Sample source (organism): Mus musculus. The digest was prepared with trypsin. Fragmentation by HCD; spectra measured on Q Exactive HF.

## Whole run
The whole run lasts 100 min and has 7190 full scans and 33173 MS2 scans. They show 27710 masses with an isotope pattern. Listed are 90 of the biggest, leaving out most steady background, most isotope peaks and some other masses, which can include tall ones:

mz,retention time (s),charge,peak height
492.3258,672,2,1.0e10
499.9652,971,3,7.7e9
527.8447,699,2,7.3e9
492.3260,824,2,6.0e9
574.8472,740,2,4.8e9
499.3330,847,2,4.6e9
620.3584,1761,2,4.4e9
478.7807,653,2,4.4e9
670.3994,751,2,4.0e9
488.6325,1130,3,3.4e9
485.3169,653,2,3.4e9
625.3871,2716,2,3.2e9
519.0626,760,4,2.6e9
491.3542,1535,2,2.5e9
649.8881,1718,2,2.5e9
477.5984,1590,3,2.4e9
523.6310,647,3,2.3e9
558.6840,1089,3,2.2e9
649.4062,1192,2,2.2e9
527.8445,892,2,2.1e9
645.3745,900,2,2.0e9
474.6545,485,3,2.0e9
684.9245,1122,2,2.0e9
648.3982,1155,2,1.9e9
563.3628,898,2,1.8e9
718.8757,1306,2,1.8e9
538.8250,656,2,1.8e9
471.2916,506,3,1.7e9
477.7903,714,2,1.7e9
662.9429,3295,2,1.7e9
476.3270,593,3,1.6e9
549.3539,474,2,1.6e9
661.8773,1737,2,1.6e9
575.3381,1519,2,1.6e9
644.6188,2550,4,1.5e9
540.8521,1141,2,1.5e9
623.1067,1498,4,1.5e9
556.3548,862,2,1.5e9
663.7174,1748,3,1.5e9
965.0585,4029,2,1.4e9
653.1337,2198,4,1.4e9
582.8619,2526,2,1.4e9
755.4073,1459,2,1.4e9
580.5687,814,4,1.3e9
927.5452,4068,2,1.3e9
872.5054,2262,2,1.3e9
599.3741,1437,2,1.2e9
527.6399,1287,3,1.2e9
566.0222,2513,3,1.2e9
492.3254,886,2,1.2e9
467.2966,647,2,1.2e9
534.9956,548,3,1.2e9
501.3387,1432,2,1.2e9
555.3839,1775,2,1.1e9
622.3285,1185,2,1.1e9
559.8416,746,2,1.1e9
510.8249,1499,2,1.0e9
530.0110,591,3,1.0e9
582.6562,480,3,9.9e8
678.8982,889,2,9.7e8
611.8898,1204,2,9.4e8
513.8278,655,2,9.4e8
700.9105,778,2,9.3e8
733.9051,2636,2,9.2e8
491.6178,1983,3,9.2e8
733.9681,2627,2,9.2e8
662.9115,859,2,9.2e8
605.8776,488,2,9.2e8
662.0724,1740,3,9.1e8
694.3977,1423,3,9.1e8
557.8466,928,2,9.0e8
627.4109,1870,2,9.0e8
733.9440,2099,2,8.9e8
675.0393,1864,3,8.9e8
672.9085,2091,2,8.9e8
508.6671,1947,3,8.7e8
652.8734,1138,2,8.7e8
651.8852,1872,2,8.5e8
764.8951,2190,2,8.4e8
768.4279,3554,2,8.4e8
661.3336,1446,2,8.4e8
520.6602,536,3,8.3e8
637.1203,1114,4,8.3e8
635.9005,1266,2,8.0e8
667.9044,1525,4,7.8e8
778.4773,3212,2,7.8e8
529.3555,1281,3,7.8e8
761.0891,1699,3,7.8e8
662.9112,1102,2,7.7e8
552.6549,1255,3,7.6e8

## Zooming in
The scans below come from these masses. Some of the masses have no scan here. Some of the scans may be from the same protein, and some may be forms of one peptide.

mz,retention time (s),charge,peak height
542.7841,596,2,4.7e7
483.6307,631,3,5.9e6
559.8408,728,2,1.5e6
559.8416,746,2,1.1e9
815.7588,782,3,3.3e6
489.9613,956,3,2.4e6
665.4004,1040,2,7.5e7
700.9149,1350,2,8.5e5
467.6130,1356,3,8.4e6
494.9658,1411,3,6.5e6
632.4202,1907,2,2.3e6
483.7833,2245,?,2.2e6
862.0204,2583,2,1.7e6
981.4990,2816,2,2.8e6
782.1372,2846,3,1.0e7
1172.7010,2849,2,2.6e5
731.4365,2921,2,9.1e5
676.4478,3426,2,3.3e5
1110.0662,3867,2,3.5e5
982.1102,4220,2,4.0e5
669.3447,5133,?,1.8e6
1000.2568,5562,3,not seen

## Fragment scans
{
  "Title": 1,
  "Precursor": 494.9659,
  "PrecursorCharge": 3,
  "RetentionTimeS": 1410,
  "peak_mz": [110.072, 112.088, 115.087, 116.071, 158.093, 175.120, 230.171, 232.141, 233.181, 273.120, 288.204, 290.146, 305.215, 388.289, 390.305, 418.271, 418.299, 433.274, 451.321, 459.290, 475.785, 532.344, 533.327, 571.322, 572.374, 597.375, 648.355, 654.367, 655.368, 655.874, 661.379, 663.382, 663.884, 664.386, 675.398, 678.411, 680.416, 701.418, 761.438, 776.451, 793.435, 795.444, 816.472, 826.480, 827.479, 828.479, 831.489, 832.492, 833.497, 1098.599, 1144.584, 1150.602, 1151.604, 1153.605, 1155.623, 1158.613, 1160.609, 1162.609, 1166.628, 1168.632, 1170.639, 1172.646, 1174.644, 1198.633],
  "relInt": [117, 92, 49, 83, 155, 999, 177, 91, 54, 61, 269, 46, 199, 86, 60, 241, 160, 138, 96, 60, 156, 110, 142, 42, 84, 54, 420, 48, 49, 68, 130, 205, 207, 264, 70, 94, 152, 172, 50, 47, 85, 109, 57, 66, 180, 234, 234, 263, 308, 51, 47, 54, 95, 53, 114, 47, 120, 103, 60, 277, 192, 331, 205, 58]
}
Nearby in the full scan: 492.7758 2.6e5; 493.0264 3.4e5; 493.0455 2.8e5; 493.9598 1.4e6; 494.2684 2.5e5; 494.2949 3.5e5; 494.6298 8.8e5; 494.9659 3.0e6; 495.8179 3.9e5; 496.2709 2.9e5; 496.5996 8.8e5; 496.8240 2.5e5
Assigned peaks:
* 175.120 = y1 +R
* 290.146 = y2 +D
* 418.271 = y4 2+ +IK[+304.2071]
* 475.785 = y5 2+ +D
* 418.299 = b1 +[+304.2071]-L
* 533.327 = b2 +D
* 648.355 = b3 +D
* 761.438 = b4 +I
* 597.375 = b5 2+ +K[+304.2071]
* 158.093 = y1-NH3
* 273.120 = y2-NH3
* 390.305 = a1
* 776.451 = internal-DDIK[+304.2071]
* 112.088 = immonium R-NH3
* 305.215 = cleaved tag
Peptide candidates:
- [+304.2071]-LDDIK[+304.2071]DR | 99%
Source protein: Cofilin-2 (Cfl2, P45591) (or a close relative)

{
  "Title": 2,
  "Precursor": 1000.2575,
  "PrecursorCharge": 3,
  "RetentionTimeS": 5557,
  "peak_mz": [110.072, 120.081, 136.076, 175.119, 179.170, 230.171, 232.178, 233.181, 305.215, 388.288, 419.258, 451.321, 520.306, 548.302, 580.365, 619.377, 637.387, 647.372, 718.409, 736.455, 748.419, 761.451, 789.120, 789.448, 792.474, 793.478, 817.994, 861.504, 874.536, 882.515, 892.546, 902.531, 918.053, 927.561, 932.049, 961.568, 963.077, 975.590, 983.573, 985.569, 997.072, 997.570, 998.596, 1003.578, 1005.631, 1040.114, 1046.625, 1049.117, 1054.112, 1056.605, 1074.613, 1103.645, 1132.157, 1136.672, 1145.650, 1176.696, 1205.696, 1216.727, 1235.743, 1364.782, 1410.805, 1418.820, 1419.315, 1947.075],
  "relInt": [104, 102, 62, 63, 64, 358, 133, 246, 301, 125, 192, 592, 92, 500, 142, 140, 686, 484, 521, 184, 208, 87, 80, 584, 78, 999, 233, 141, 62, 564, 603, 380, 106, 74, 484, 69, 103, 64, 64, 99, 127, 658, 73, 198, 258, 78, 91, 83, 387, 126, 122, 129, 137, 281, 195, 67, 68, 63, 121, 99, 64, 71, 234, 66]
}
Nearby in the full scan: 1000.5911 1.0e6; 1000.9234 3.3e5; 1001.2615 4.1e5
Assigned peaks:
* 451.321 = y1 +K[+304.2071]
* 580.365 = y2 +E
* 637.387 = y3 +G
* 736.455 = y4 +V
* 793.478 = y5 +G
* 892.546 = y6 +V
* 1005.631 = y7 +I
* 1136.672 = y8 +M
* 1235.743 = y9 +V
* 1364.782 = y10 +E
* 927.561 = y12 2+ +GK[+304.2071]
* 963.077 = y13 2+ +A
* 998.596 = y14 2+ +A
* 1049.117 = y15 2+ +T
* 1176.696 = y18 2+ +AAL
* 419.258 = b1 +[+304.2071]-N
* 548.302 = b2 +E
* 647.372 = b3 +V
* 718.409 = b4 +A
* 789.448 = b5 +A
* 902.531 = b6 +L
* 1003.578 = b7 +T
* 1074.613 = b8 +A
* 1145.650 = b9 +A
* 817.994 = b11 2+ +GK[+304.2071]
* 882.515 = b12 2+ +E
* 932.049 = b13 2+ +V
* 997.570 = b14 2+ +M
* 1054.112 = b15 2+ +I
* 1103.645 = b16 2+ +V
* 1132.157 = b17 2+ +G
* 874.536 = y6-H2O
* 1040.114 = y15-H2O 2+
* 985.569 = b7-H2O
* 1056.605 = b8-H2O
* 520.306 = a2
* 619.377 = a3
* 761.451 = a5
* 975.590 = a7
* 1046.625 = a8
* 305.215 = cleaved tag
Peptide candidates:
- [+304.2071]-NEVAALTAAGK[+304.2071]EVMIVGVGEK[+304.2071] | 99%
Source protein: ATP synthase F(1) complex subunit gamma, mitochondrial (Atp5f1c, Q91VR2)

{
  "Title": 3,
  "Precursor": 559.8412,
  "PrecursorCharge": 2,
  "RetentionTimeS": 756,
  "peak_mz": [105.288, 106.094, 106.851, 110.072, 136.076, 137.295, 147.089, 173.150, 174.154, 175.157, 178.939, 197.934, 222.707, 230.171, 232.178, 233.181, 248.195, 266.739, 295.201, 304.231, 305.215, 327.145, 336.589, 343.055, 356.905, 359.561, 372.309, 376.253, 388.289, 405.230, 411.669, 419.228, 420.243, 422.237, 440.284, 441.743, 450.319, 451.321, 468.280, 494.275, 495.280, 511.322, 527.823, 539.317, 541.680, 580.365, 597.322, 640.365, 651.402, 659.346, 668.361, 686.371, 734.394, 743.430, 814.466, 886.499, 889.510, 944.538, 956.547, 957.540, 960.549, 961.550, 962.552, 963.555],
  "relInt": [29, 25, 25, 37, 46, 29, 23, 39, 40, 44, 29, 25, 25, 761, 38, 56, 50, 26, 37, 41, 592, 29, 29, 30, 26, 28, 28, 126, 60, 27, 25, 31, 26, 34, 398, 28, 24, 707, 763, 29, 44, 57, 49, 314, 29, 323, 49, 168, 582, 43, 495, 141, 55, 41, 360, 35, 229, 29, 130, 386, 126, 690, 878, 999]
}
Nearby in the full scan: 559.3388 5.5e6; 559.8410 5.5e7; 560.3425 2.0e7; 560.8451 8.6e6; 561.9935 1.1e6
Assigned peaks: no assignments
Peptide candidates: no confident match

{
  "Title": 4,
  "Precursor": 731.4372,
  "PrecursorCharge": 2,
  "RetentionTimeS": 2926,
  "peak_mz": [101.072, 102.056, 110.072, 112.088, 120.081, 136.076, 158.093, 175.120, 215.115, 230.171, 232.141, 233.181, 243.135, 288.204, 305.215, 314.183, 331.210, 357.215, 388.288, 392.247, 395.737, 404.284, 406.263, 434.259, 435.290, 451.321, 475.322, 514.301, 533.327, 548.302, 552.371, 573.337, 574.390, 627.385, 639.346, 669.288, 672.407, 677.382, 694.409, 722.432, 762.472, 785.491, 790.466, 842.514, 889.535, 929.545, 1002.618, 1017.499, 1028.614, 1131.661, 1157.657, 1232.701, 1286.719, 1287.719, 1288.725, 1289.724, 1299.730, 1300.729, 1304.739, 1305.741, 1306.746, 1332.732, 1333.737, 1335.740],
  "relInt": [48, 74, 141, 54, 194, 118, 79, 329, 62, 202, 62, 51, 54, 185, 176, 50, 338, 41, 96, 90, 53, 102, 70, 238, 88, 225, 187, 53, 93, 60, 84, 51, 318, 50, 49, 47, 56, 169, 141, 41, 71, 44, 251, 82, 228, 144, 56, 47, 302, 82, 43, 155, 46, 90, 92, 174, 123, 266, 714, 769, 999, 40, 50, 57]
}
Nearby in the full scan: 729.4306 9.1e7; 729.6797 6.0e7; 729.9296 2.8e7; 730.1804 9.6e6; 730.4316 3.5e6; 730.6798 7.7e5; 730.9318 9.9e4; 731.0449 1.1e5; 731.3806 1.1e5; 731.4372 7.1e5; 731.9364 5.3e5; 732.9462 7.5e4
Assigned peaks:
* 175.120 = y1 +R
* 232.141 = y2 +G
* 331.210 = y3 +V
* 573.337 = y5 +LE
* 672.407 = y6 +V
* 785.491 = y7 +I
* 842.514 = y8 +G
* 929.545 = y9 +S
* 1028.614 = y10 +V
* 434.259 = b1 +[+304.2071]-E
* 533.327 = b2 +V
* 677.382 = b4 +SG
* 790.466 = b5 +I
* 889.535 = b6 +V
* 1002.618 = b7 +L
* 1131.661 = b8 +E
* 158.093 = y1-NH3
* 215.115 = y2-NH3
* 314.183 = y3-NH3
* 406.263 = a1
* 762.472 = a5
* 722.432 = prec-H2O 2+
* 357.215 = internal-VSGI
* 102.056 = immonium E
* 112.088 = immonium R-NH3
* 305.215 = cleaved tag
Peptide candidates:
- [+304.2071]-EVSGIVLEVGR | 99%
Source protein: Quinone oxidoreductase-like protein 1 (Cryzl1, Q921W4)

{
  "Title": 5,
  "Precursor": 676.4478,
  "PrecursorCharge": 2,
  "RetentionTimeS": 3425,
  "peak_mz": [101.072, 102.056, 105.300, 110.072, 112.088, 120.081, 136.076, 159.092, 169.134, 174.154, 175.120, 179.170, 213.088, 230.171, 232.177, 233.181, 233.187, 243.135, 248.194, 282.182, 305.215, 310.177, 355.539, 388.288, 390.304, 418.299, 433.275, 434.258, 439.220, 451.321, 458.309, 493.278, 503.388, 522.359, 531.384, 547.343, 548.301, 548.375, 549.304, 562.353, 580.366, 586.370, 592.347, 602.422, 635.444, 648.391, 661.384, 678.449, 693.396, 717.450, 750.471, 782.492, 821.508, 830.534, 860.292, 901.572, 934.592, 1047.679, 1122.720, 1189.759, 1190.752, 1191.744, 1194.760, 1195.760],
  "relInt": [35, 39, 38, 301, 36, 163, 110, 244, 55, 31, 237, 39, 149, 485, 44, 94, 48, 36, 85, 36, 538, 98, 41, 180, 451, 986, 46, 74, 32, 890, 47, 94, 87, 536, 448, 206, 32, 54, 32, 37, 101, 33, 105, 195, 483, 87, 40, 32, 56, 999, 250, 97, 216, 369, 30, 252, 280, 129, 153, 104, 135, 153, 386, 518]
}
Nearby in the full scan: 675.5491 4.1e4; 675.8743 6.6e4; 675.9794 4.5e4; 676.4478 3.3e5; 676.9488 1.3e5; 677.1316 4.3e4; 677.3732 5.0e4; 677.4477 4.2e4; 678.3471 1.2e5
Assigned peaks:
* 451.321 = y1 +K[+304.2071]
* 522.359 = y2 +A
* 635.444 = y3 +L
* 750.471 = y4 +D
* 821.508 = y5 +A
* 934.592 = y6 +L
* 418.299 = b1 +[+304.2071]-L
* 531.384 = b2 +L
* 602.422 = b3 +A
* 717.450 = b4 +D
* 830.534 = b5 +L
* 901.572 = b6 +A
* 390.304 = a1
* 503.388 = a2
* 305.215 = cleaved tag
Peptide candidates:
- [+304.2071]-LLADLAK[+304.2071] | 99%
Source protein: NmrA-like family domain-containing protein 1 (Nmral1, Q8K2T1)

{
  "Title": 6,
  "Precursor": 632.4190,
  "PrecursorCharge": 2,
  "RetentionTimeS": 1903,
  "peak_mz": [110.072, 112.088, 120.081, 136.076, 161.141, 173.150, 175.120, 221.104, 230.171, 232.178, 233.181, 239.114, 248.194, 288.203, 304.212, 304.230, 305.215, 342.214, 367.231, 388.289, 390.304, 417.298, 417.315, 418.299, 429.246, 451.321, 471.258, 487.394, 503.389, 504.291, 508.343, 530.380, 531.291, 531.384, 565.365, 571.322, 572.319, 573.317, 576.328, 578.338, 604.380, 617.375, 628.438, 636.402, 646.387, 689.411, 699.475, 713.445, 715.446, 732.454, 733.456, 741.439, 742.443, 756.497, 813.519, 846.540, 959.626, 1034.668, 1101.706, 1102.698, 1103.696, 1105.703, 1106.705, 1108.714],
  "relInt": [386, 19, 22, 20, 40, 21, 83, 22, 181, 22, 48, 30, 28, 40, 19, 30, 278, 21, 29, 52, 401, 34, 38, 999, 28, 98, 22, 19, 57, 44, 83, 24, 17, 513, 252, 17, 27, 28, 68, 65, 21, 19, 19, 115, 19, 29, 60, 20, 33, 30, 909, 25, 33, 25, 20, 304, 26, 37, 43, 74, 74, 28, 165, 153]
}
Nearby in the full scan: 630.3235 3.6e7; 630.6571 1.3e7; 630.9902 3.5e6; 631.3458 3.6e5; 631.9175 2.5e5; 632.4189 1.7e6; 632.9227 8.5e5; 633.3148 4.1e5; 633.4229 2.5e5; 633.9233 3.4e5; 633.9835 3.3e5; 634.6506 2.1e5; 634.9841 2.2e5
Assigned peaks:
* 451.321 = y1 +K[+304.2071]
* 508.343 = y2 +G
* 565.365 = y3 +G
* 636.402 = y4 +A
* 733.456 = y5 +P
* 367.231 = y5 2+
* 846.540 = y6 +L
* 418.299 = b1 +[+304.2071]-I
* 531.384 = b2 +L
* 628.438 = b3 +P
* 699.475 = b4 +A
* 756.497 = b5 +G
* 813.519 = b6 +G
* 390.304 = a1
* 503.389 = a2
* 305.215 = cleaved tag
Peptide candidates:
- [+304.2071]-ILPAGGK[+304.2071] | 99%
Source protein: Protein Niban 1 (Niban1, Q3UW53)

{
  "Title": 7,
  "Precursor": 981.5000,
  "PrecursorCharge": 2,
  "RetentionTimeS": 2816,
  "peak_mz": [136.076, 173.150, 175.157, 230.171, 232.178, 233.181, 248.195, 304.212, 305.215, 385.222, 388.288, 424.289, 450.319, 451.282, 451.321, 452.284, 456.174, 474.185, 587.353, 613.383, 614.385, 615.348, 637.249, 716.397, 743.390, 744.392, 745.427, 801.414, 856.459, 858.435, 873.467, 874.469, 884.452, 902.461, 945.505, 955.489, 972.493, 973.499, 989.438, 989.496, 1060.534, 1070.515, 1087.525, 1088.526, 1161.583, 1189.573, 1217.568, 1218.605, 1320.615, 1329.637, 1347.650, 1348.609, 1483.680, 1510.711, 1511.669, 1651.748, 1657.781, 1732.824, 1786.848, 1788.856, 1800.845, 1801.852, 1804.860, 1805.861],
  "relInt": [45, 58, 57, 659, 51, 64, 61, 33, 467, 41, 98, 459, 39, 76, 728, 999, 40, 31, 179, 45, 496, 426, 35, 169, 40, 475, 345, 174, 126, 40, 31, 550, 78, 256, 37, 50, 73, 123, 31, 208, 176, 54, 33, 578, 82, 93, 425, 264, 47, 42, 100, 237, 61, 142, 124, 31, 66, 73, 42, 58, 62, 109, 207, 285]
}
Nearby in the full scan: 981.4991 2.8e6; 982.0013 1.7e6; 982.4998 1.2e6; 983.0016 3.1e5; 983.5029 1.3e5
Assigned peaks:
* 451.321 = y1 +K[+304.2071]
* 614.385 = y2 +Y
* 745.427 = y3 +M
* 874.469 = y4 +E
* 989.496 = y5 +D
* 1060.534 = y6 +A
* 1161.583 = y7 +T
* 1218.605 = y8 +G
* 1347.650 = y9 +E
* 1510.711 = y10 +Y
* 452.284 = b1 +[+304.2071]-F
* 615.348 = b2 +Y
* 744.392 = b3 +E
* 801.414 = b4 +G
* 902.461 = b5 +T
* 973.499 = b6 +A
* 1088.526 = b7 +D
* 1217.568 = b8 +E
* 1348.609 = b9 +M
* 1511.669 = b10 +Y
* 856.459 = y4-H2O
* 1329.637 = y9-H2O
* 884.452 = b5-H2O
* 955.489 = b6-H2O
* 1070.515 = b7-H2O
* 424.289 = a1
* 587.353 = a2
* 716.397 = a3
* 945.505 = a6
* 1189.573 = a8
* 1320.615 = a9
* 1483.680 = a10
* 972.493 = prec-H2O 2+
* 136.076 = immonium Y
* 305.215 = cleaved tag
Peptide candidates:
- [+304.2071]-FYEGTADEMYK[+304.2071] | 99%
Source protein: Hydroxyacylglutathione hydrolase, mitochondrial (Hagh, Q99KB8)

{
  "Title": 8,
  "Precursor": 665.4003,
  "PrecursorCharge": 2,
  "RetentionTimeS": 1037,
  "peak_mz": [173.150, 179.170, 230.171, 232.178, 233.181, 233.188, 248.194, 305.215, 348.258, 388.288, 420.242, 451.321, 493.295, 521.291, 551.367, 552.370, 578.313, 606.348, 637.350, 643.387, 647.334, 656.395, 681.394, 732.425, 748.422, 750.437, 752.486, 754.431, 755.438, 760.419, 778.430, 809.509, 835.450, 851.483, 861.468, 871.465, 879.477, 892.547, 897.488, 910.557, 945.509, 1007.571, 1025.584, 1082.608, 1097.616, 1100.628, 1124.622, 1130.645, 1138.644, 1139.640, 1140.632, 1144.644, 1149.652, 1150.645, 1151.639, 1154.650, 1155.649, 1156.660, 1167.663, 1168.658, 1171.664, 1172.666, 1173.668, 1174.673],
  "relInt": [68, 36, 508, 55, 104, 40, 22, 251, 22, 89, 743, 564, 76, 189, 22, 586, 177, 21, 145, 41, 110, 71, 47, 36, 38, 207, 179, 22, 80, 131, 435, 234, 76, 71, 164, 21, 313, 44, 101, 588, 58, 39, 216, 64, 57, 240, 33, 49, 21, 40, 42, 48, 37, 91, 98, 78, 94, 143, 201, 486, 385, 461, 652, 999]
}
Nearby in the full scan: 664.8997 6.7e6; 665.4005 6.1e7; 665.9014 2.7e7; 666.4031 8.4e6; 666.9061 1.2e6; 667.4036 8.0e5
Assigned peaks:
* 451.321 = y1 +K[+304.2071]
* 552.370 = y2 +T
* 752.486 = y4 +SL
* 809.509 = y5 +G
* 910.557 = y6 +T
* 420.242 = b1 +[+304.2071]-D
* 521.291 = b2 +T
* 578.313 = b3 +G
* 778.430 = b5 +SL
* 879.477 = b6 +T
* 892.547 = y6-H2O
* 647.334 = b4-H2O
* 760.419 = b5-H2O
* 861.468 = b6-H2O
* 493.295 = a2
* 750.437 = a5
* 851.483 = a6
* 656.395 = prec-H2O 2+
* 305.215 = cleaved tag
Peptide candidates:
- [+304.2071]-DTGSLTK[+304.2071] | 98%
Source protein: Methionine-R-sulfoxide reductase B2, mitochondrial (Msrb2, Q78J03)

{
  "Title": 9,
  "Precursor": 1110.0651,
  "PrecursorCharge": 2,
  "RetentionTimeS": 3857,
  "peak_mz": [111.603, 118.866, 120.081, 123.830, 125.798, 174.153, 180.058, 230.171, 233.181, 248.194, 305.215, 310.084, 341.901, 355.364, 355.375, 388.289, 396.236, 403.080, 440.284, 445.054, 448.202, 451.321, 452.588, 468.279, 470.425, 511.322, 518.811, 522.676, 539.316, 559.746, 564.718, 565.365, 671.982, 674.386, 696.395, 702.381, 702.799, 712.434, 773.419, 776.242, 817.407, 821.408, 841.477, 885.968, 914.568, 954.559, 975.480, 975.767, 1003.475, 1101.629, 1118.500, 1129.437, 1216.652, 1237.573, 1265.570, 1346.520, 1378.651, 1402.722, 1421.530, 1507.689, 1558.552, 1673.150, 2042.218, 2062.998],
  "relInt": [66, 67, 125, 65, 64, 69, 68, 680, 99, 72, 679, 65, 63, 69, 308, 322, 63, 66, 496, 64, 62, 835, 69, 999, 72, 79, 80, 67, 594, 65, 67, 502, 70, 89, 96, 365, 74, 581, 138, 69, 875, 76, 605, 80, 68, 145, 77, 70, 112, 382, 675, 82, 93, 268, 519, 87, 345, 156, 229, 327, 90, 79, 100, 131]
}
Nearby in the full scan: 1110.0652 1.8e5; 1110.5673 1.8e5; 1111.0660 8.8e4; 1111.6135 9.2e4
Assigned peaks:
* 451.321 = y1 +K[+304.2071]
* 565.365 = y2 +N
* 712.434 = y3 +F
* 841.477 = y4 +E
* 954.559 = y5 +I
* 1101.629 = y6 +F
* 1216.652 = y7 +D
* 1402.722 = y9 +GE
* 468.279 = b1 +[+304.2071]-Y
* 539.316 = b2 +A
* 702.381 = b3 +Y
* 817.407 = b4 +D
* 1003.475 = b6 +GE
* 1118.500 = b7 +D
* 1265.570 = b8 +F
* 1378.651 = b9 +I
* 1507.689 = b10 +E
* 440.284 = a1
* 511.322 = a2
* 674.386 = a3
* 975.480 = a6
* 1237.573 = a8
* 120.081 = immonium F
* 305.215 = cleaved tag
Peptide candidates:
- [+304.2071]-YAYDGEDFIEFNK[+304.2071] | 99%
Source protein: Zinc-alpha-2-glycoprotein (Azgp1, Q64726)

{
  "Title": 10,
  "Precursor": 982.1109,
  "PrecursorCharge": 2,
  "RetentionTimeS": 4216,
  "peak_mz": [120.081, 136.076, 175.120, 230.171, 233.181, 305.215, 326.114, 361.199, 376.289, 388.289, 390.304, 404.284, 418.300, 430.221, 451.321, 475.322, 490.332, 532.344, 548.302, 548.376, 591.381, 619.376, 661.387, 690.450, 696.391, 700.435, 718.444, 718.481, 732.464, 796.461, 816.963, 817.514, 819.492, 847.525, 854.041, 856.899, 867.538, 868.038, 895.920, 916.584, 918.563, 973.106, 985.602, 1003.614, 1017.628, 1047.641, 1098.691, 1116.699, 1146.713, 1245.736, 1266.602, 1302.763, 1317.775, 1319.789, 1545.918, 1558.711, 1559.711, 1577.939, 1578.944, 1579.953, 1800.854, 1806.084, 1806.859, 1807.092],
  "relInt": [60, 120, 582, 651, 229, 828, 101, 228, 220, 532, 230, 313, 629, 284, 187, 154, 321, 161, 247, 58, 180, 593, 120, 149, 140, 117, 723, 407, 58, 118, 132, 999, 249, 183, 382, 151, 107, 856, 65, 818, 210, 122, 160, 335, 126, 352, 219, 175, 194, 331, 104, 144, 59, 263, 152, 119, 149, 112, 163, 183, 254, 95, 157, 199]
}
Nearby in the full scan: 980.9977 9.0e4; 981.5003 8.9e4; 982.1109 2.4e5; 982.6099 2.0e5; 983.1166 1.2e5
Assigned peaks:
* 718.481 = y4
* 847.525 = y5 +E
* 1047.641 = y7 +SL
* 1146.713 = y8 +V
* 1545.918 = y13
* 418.300 = b1 +[+304.2071]-L
* 475.322 = b2 +G
* 532.344 = b3 +G
* 619.376 = b4 +S
* 718.444 = b5 +V
* 817.514 = b6 +V
* 916.584 = b7 +V
* 1003.614 = b8 +S
* 1116.699 = b9 +L
* 1245.736 = b10 +E
* 1302.763 = b11 +G
* 868.038 = b12 2+ +K[+304.2071]
* 700.435 = b5-H2O
* 985.602 = b8-H2O
* 1098.691 = b9-H2O
* 390.304 = a1
* 591.381 = a4
* 690.450 = a5
* 973.106 = prec-H2O 2+
* 490.332 = internal-GK[+304.2071]
* 732.464 = internal-LEGK[+304.2071]
* 305.215 = cleaved tag
Peptide candidates:
- [+304.2071]-LGGSVVVSLEGK[+304.2071]PL | 99%
Source protein: Cofilin-2 (Cfl2, P45591)

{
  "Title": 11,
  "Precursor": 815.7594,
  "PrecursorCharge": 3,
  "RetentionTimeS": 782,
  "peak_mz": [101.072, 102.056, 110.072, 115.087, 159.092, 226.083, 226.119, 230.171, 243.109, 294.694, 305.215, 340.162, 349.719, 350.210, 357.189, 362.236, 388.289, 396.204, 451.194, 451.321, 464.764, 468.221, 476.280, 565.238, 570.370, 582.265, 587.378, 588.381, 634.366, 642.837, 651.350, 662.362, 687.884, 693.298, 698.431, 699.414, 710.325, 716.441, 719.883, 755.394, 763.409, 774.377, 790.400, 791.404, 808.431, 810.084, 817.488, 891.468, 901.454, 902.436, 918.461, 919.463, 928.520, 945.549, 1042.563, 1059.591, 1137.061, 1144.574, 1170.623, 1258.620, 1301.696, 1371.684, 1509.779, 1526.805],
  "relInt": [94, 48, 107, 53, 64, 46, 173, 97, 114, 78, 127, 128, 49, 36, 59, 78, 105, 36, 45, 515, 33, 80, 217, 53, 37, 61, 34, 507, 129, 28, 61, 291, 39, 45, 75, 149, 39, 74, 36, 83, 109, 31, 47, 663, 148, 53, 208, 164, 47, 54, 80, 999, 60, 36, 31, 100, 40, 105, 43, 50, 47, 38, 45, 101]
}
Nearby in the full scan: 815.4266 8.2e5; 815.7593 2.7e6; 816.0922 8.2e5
Assigned peaks:
* 451.321 = y1 +K[+304.2071]
* 588.381 = y2 +H
* 294.694 = y2 2+
* 716.441 = y3 +Q
* 817.488 = y4 +T
* 945.549 = y5 +Q
* 1059.591 = y6 +N
* 1301.696 = y8 +NQ
* 651.350 = y8 2+
* 1526.805 = y10 +PQ
* 362.236 = b1 +[+304.2071]-G
* 476.280 = b2 +N
* 662.362 = b3 +W
* 791.404 = b4 +E
* 919.463 = b5 +Q
* 1144.574 = b7 +PQ
* 1258.620 = b8 +N
* 570.370 = y2-H2O
* 698.431 = y3-H2O
* 699.414 = y3-NH3
* 350.210 = y3-NH3 2+
* 928.520 = y5-NH3
* 464.764 = y5-NH3 2+
* 1042.563 = y6-NH3
* 1170.623 = y7-NH3
* 642.837 = y8-NH3 2+
* 1509.779 = y10-NH3
* 755.394 = y10-NH3 2+
* 774.377 = b4-NH3
* 901.454 = b5-H2O
* 902.436 = b5-NH3
* 634.366 = a3
* 763.409 = a4
* 891.468 = a5
* 810.084 = prec-NH3 3+
* 226.119 = internal-QP
* 243.109 = internal-QN
* 340.162 = internal-PQN
* 468.221 = internal-QPQN
* 582.265 = internal-PQNQN
* 710.325 = internal-PQNQNQ
* 101.072 = immonium Q
* 102.056 = immonium E
* 110.072 = immonium H
* 159.092 = immonium W
* 305.215 = cleaved tag
Peptide candidates:
- [+304.2071]-GNWEQPQNQNQTQHK[+304.2071] | 99%
Source protein: Ubiquitin-associated protein 2-like (Ubap2l, Q80X50)

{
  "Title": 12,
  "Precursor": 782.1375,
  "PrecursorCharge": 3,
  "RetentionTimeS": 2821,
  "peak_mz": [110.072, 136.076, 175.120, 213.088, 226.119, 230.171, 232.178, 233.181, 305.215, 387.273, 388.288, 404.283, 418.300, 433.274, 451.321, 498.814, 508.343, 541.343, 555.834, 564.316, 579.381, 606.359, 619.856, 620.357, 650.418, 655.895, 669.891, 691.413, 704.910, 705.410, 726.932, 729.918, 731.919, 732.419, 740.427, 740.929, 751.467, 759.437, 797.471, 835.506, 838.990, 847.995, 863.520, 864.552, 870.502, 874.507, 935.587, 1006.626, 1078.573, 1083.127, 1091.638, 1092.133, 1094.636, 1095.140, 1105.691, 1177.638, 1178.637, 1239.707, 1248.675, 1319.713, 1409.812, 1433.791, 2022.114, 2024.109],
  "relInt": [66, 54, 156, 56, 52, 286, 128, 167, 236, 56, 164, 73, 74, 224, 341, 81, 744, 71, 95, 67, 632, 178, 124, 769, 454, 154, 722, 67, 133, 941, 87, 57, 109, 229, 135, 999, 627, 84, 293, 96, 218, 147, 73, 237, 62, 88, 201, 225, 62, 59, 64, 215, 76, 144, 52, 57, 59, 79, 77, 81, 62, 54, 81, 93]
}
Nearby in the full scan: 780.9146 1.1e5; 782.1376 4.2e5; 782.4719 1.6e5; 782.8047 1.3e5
Assigned peaks:
* 451.321 = y1 +K[+304.2071]
* 508.343 = y2 +G
* 579.381 = y3 +A
* 650.418 = y4 +A
* 751.467 = y5 +T
* 864.552 = y6 +L
* 935.587 = y7 +A
* 1006.626 = y8 +A
* 1105.691 = y9 +V
* 433.274 = b1 +[+304.2071]-Q
* 564.316 = b2 +M
* 498.814 = b3 2+ +K[+304.2071]
* 555.834 = b4 2+ +N
* 1239.707 = b5 +E
* 620.357 = b5 2+
* 669.891 = b6 2+ +V
* 1409.812 = b7 +A
* 705.410 = b7 2+
* 740.929 = b8 2+ +A
* 797.471 = b9 2+ +L
* 847.995 = b10 2+ +T
* 731.919 = b8-H2O 2+
* 732.419 = b8-NH3 2+
* 838.990 = b10-H2O 2+
* 874.507 = b11-H2O 2+
* 305.215 = cleaved tag
Peptide candidates:
- [+304.2071]-QMK[+304.2071]NEVAALTAAGK[+304.2071] | 99%
Source protein: ATP synthase F(1) complex subunit gamma, mitochondrial (Atp5f1c, Q91VR2)

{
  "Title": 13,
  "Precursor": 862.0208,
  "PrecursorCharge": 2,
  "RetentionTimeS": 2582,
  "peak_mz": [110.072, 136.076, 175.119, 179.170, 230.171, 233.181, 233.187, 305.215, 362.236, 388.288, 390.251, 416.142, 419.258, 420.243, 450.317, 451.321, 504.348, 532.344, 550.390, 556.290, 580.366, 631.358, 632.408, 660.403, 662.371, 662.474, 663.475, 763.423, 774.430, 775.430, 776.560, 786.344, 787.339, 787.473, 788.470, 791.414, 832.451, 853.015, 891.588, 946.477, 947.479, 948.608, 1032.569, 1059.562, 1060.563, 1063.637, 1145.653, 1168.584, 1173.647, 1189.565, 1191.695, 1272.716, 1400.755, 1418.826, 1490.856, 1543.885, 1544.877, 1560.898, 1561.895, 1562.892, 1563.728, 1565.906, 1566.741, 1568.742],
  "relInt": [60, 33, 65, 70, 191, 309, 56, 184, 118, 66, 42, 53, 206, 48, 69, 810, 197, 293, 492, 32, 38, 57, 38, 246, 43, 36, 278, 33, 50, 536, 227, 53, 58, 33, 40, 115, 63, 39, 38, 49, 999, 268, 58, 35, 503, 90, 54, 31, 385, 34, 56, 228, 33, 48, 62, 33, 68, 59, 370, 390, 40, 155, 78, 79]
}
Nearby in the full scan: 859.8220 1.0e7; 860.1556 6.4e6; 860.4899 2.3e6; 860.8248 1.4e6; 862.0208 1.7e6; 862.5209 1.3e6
Assigned peaks:
* 451.321 = y1 +K[+304.2071]
* 550.390 = y2 +V
* 663.475 = y3 +I
* 776.560 = y4 +I
* 891.588 = y5 +D
* 948.608 = y6 +G
* 1063.637 = y7 +D
* 1191.695 = y8 +Q
* 362.236 = b1 +[+304.2071]-G
* 419.258 = b2 +G
* 532.344 = b3 +I
* 660.403 = b4 +Q
* 775.430 = b5 +D
* 832.451 = b6 +G
* 947.479 = b7 +D
* 1060.563 = b8 +I
* 1173.647 = b9 +I
* 1272.716 = b10 +V
* 504.348 = a3
* 632.408 = a4
* 1032.569 = a8
* 1145.653 = a9
* 853.015 = prec-H2O 2+
* 416.142 = internal-QDGD
* 305.215 = cleaved tag
Peptide candidates:
- [+304.2071]-GGIQDGDIIVK[+304.2071] | 99%
Source protein: Serine protease HTRA3 (Htra3, Q9D236)

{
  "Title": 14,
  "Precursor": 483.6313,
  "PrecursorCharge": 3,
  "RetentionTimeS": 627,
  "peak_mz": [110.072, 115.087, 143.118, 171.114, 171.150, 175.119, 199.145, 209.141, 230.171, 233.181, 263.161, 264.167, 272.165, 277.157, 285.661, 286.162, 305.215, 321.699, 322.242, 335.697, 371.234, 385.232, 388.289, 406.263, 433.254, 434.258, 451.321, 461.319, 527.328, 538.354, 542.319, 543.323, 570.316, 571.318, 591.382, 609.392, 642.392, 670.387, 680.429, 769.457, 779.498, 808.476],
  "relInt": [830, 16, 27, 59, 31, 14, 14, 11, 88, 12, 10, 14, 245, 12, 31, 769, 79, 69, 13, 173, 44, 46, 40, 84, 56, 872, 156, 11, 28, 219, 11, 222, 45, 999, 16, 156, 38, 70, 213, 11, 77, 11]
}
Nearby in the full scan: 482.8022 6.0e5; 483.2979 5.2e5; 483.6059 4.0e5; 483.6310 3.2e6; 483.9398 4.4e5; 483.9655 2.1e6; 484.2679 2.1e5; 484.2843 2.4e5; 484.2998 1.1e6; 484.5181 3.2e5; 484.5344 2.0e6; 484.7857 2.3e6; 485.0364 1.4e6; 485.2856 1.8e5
Assigned peaks:
* 451.321 = y1 +K[+304.2071]
* 538.354 = y2 +S
* 609.392 = y3 +A
* 680.429 = y4 +A
* 779.498 = y5 +V
* 434.258 = b1 +[+304.2071]-E
* 571.318 = b2 +H
* 286.162 = b2 2+
* 670.387 = b3 +V
* 335.697 = b3 2+
* 769.457 = b4 +V
* 385.232 = b4 2+
* 591.382 = y3-H2O
* 277.157 = b2-H2O 2+
* 406.263 = a1
* 543.323 = a2
* 642.392 = a3
* 143.118 = internal-VA-CO
* 171.114 = internal-VA
* 171.150 = internal-VV-CO
* 199.145 = internal-VV
* 110.072 = immonium H
* 305.215 = cleaved tag
Peptide candidates:
- [+304.2071]-EHVVAASK[+304.2071] | 99%
Source protein: Eukaryotic translation initiation factor 3 subunit C (Eif3c, Q8R1B4)

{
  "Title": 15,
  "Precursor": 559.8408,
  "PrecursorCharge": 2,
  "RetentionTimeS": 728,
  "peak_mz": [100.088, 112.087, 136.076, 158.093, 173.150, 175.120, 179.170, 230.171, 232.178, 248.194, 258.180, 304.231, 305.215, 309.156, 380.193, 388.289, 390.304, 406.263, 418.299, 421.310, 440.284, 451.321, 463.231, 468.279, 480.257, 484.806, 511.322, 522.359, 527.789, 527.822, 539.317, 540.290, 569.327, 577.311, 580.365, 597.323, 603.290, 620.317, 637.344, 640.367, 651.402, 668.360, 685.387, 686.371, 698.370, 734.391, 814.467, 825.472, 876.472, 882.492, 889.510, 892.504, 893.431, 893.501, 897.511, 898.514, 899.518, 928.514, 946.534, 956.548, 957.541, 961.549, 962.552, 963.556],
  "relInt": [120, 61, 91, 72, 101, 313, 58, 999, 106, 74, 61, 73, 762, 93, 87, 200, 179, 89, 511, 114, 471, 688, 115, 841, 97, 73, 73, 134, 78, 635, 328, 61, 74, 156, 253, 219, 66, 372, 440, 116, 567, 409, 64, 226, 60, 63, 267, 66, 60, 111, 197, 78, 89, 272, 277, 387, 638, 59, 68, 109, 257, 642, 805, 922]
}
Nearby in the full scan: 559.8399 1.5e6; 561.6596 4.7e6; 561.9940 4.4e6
Assigned peaks: no assignments
Peptide candidates: none found

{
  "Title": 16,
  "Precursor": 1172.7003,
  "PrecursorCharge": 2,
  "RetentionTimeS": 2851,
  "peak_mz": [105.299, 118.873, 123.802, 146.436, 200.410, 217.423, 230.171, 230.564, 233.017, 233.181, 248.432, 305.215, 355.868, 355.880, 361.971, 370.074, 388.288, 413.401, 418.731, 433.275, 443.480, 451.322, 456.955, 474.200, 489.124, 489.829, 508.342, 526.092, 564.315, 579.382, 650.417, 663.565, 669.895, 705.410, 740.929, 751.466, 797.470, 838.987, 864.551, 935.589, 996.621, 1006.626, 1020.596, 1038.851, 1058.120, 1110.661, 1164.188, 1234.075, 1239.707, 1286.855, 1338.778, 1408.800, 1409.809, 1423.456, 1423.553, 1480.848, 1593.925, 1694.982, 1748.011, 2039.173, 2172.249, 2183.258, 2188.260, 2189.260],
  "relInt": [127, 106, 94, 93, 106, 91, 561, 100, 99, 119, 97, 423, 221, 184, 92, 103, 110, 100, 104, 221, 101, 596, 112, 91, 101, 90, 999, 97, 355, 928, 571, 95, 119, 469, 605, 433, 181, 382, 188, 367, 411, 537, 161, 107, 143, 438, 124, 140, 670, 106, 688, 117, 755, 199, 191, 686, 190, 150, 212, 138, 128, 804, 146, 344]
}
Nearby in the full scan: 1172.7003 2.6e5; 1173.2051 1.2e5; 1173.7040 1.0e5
The same neutral mass as scan 12, at another charge. Recurring here: that scan's y1, y2, y3, y4, y5, y6, y7 and y8.
Assigned peaks:
* 451.322 = y1 +K[+304.2071]
* 508.342 = y2 +G
* 579.382 = y3 +A
* 650.417 = y4 +A
* 751.466 = y5 +T
* 864.551 = y6 +L
* 935.589 = y7 +A
* 1006.626 = y8 +A
* 433.275 = b1 +[+304.2071]-Q
* 564.315 = b2 +M
* 996.621 = b3 +K[+304.2071]
* 1110.661 = b4 +N
* 1239.707 = b5 +E
* 1338.778 = b6 +V
* 1409.809 = b7 +A
* 705.410 = b7 2+
* 1480.848 = b8 +A
* 740.929 = b8 2+
* 1593.925 = b9 +L
* 797.470 = b9 2+
* 1694.982 = b10 +T
* 838.987 = b10-H2O 2+
* 1748.011 = b11-H2O
* 1164.188 = prec-NH3 2+
* 305.215 = cleaved tag
Peptide candidates:
- [+304.2071]-QMK[+304.2071]NEVAALTAAGK[+304.2071] | 99%
Source protein: ATP synthase F(1) complex subunit gamma, mitochondrial (Atp5f1c, Q91VR2)

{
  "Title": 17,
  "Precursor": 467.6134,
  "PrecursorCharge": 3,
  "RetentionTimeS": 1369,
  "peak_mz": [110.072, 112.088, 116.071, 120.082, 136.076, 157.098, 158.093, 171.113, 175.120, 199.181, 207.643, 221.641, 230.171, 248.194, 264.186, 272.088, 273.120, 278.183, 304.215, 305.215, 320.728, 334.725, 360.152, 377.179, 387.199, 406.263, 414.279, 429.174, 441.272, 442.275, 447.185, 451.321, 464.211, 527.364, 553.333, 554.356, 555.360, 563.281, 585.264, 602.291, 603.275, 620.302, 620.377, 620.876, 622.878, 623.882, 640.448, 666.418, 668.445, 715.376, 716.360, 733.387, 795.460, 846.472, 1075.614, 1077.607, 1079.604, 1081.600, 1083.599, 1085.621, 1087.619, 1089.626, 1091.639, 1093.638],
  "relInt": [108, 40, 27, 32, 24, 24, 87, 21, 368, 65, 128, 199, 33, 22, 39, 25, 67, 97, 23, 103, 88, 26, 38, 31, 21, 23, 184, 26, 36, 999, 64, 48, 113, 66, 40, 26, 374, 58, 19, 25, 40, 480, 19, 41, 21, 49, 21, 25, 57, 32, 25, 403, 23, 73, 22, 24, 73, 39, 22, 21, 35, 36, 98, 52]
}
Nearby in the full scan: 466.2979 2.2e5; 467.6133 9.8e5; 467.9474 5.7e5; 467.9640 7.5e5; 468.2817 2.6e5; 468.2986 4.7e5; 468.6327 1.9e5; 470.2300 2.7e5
Assigned peaks:
* 175.120 = y1 +R
* 377.179 = y3 +SD
* 464.211 = y4 +S
* 563.281 = y5 +V
* 620.302 = y6 +G
* 733.387 = y7 +I
* 846.472 = y8 +I
* 442.275 = b1 +[+304.2071]-H
* 221.641 = b1 2+
* 555.360 = b2 +L
* 278.183 = b2 2+
* 668.445 = b3 +I
* 334.725 = b3 2+
* 158.093 = y1-NH3
* 273.120 = y2-NH3
* 360.152 = y3-NH3
* 447.185 = y4-NH3
* 602.291 = y6-H2O
* 603.275 = y6-NH3
* 715.376 = y7-H2O
* 716.360 = y7-NH3
* 414.279 = a1
* 527.364 = a2
* 640.448 = a3
* 157.098 = internal-GV
* 171.113 = internal-IG
* 110.072 = immonium H
* 112.088 = immonium R-NH3
* 305.215 = cleaved tag
Peptide candidates:
- [+304.2071]-HLIIGVSSDR | 99%
Source protein: ATP synthase F(1) complex subunit gamma, mitochondrial (Atp5f1c, Q91VR2)

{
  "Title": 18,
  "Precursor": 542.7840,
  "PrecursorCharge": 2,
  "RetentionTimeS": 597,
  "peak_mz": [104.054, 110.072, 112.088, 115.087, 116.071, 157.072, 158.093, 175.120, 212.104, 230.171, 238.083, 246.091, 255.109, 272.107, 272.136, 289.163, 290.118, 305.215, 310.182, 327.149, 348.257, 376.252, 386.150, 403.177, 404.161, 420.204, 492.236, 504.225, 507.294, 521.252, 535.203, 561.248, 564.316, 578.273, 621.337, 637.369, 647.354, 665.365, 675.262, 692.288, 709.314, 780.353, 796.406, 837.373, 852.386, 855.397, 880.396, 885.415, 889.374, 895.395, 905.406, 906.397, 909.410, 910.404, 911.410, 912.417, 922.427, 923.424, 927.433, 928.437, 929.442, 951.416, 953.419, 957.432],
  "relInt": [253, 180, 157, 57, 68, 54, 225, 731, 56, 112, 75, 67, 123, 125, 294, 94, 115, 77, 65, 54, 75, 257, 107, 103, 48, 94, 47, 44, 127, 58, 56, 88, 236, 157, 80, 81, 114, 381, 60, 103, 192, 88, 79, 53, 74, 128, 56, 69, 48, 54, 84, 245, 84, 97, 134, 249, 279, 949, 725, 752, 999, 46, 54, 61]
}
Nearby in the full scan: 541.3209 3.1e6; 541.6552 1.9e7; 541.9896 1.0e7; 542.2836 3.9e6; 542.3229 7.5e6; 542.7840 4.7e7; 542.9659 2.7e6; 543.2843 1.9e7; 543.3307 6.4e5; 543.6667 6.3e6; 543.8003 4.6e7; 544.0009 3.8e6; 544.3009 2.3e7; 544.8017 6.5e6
Assigned peaks:
* 175.120 = y1 +R
* 289.163 = y2 +N
* 420.204 = y3 +M
* 521.252 = y4 +T
* 578.273 = y5 +G
* 709.314 = y6 +M
* 376.252 = b1 +[+304.2071]-A
* 507.294 = b2 +M
* 564.316 = b3 +G
* 665.365 = b4 +T
* 796.406 = b5 +M
* 158.093 = y1-NH3
* 272.136 = y2-NH3
* 403.177 = y3-NH3
* 504.225 = y4-NH3
* 561.248 = y5-NH3
* 692.288 = y6-NH3
* 647.354 = b4-H2O
* 348.257 = a1
* 637.369 = a4
* 272.107 = internal-MGT-H2O
* 290.118 = internal-MGT
* 404.161 = internal-GTMN
* 104.054 = immonium M
* 112.088 = immonium R-NH3
* 305.215 = cleaved tag
Peptide candidates:
- [+304.2071]-AMGTMNR | 99%
Source protein: Charged multivesicular body protein 2a (Chmp2a, Q9DB34)

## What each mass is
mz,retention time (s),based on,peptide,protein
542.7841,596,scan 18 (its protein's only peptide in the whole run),[+304.2071]-AMGTMNR,Chmp2a (rests on one peptide)
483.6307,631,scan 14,[+304.2071]-EHVVAASK[+304.2071],Eif3c
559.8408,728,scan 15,unlabelled,-
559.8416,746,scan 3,unlabelled,-
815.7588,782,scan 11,[+304.2071]-GNWEQPQNQNQTQHK[+304.2071],Ubap2l
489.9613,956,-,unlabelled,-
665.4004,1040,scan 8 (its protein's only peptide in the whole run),[+304.2071]-DTGSLTK[+304.2071],Msrb2 (rests on one peptide)
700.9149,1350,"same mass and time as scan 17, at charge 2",[+304.2071]-HLIIGVSSDR,Atp5f1c
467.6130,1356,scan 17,[+304.2071]-HLIIGVSSDR,Atp5f1c
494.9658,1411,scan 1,[+304.2071]-LDDIK[+304.2071]DR,Cfl2 (or a close relative)
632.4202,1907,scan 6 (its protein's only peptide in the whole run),[+304.2071]-ILPAGGK[+304.2071],Niban1 (rests on one peptide)
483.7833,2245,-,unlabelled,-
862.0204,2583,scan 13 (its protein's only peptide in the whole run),[+304.2071]-GGIQDGDIIVK[+304.2071],Htra3 (rests on one peptide)
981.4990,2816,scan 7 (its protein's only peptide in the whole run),[+304.2071]-FYEGTADEMYK[+304.2071],Hagh (rests on one peptide)
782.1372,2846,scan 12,[+304.2071]-QMK[+304.2071]NEVAALTAAGK[+304.2071],Atp5f1c
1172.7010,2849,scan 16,[+304.2071]-QMK[+304.2071]NEVAALTAAGK[+304.2071],Atp5f1c
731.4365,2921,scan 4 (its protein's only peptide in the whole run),[+304.2071]-EVSGIVLEVGR,Cryzl1 (rests on one peptide)
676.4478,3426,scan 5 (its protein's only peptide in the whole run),[+304.2071]-LLADLAK[+304.2071],Nmral1 (rests on one peptide)
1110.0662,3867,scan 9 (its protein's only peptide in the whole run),[+304.2071]-YAYDGEDFIEFNK[+304.2071],Azgp1 (rests on one peptide)
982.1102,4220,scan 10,[+304.2071]-LGGSVVVSLEGK[+304.2071]PL,Cfl2
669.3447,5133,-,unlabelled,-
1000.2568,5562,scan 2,[+304.2071]-NEVAALTAAGK[+304.2071]EVMIVGVGEK[+304.2071],Atp5f1c

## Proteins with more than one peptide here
- Scans 1 and 10: 2 peptides of Cofilin-2 (Cfl2, P45591). These scans cover residues 140-146 and 153-166 of its 166 residues. 1 of the peptides could also come from a close relative.
- Scans 2, 12, 16 and 17: 3 peptides of ATP synthase F(1) complex subunit gamma, mitochondrial (Atp5f1c, Q91VR2). These scans cover residues 91-100 and 113-136 of its 298 residues.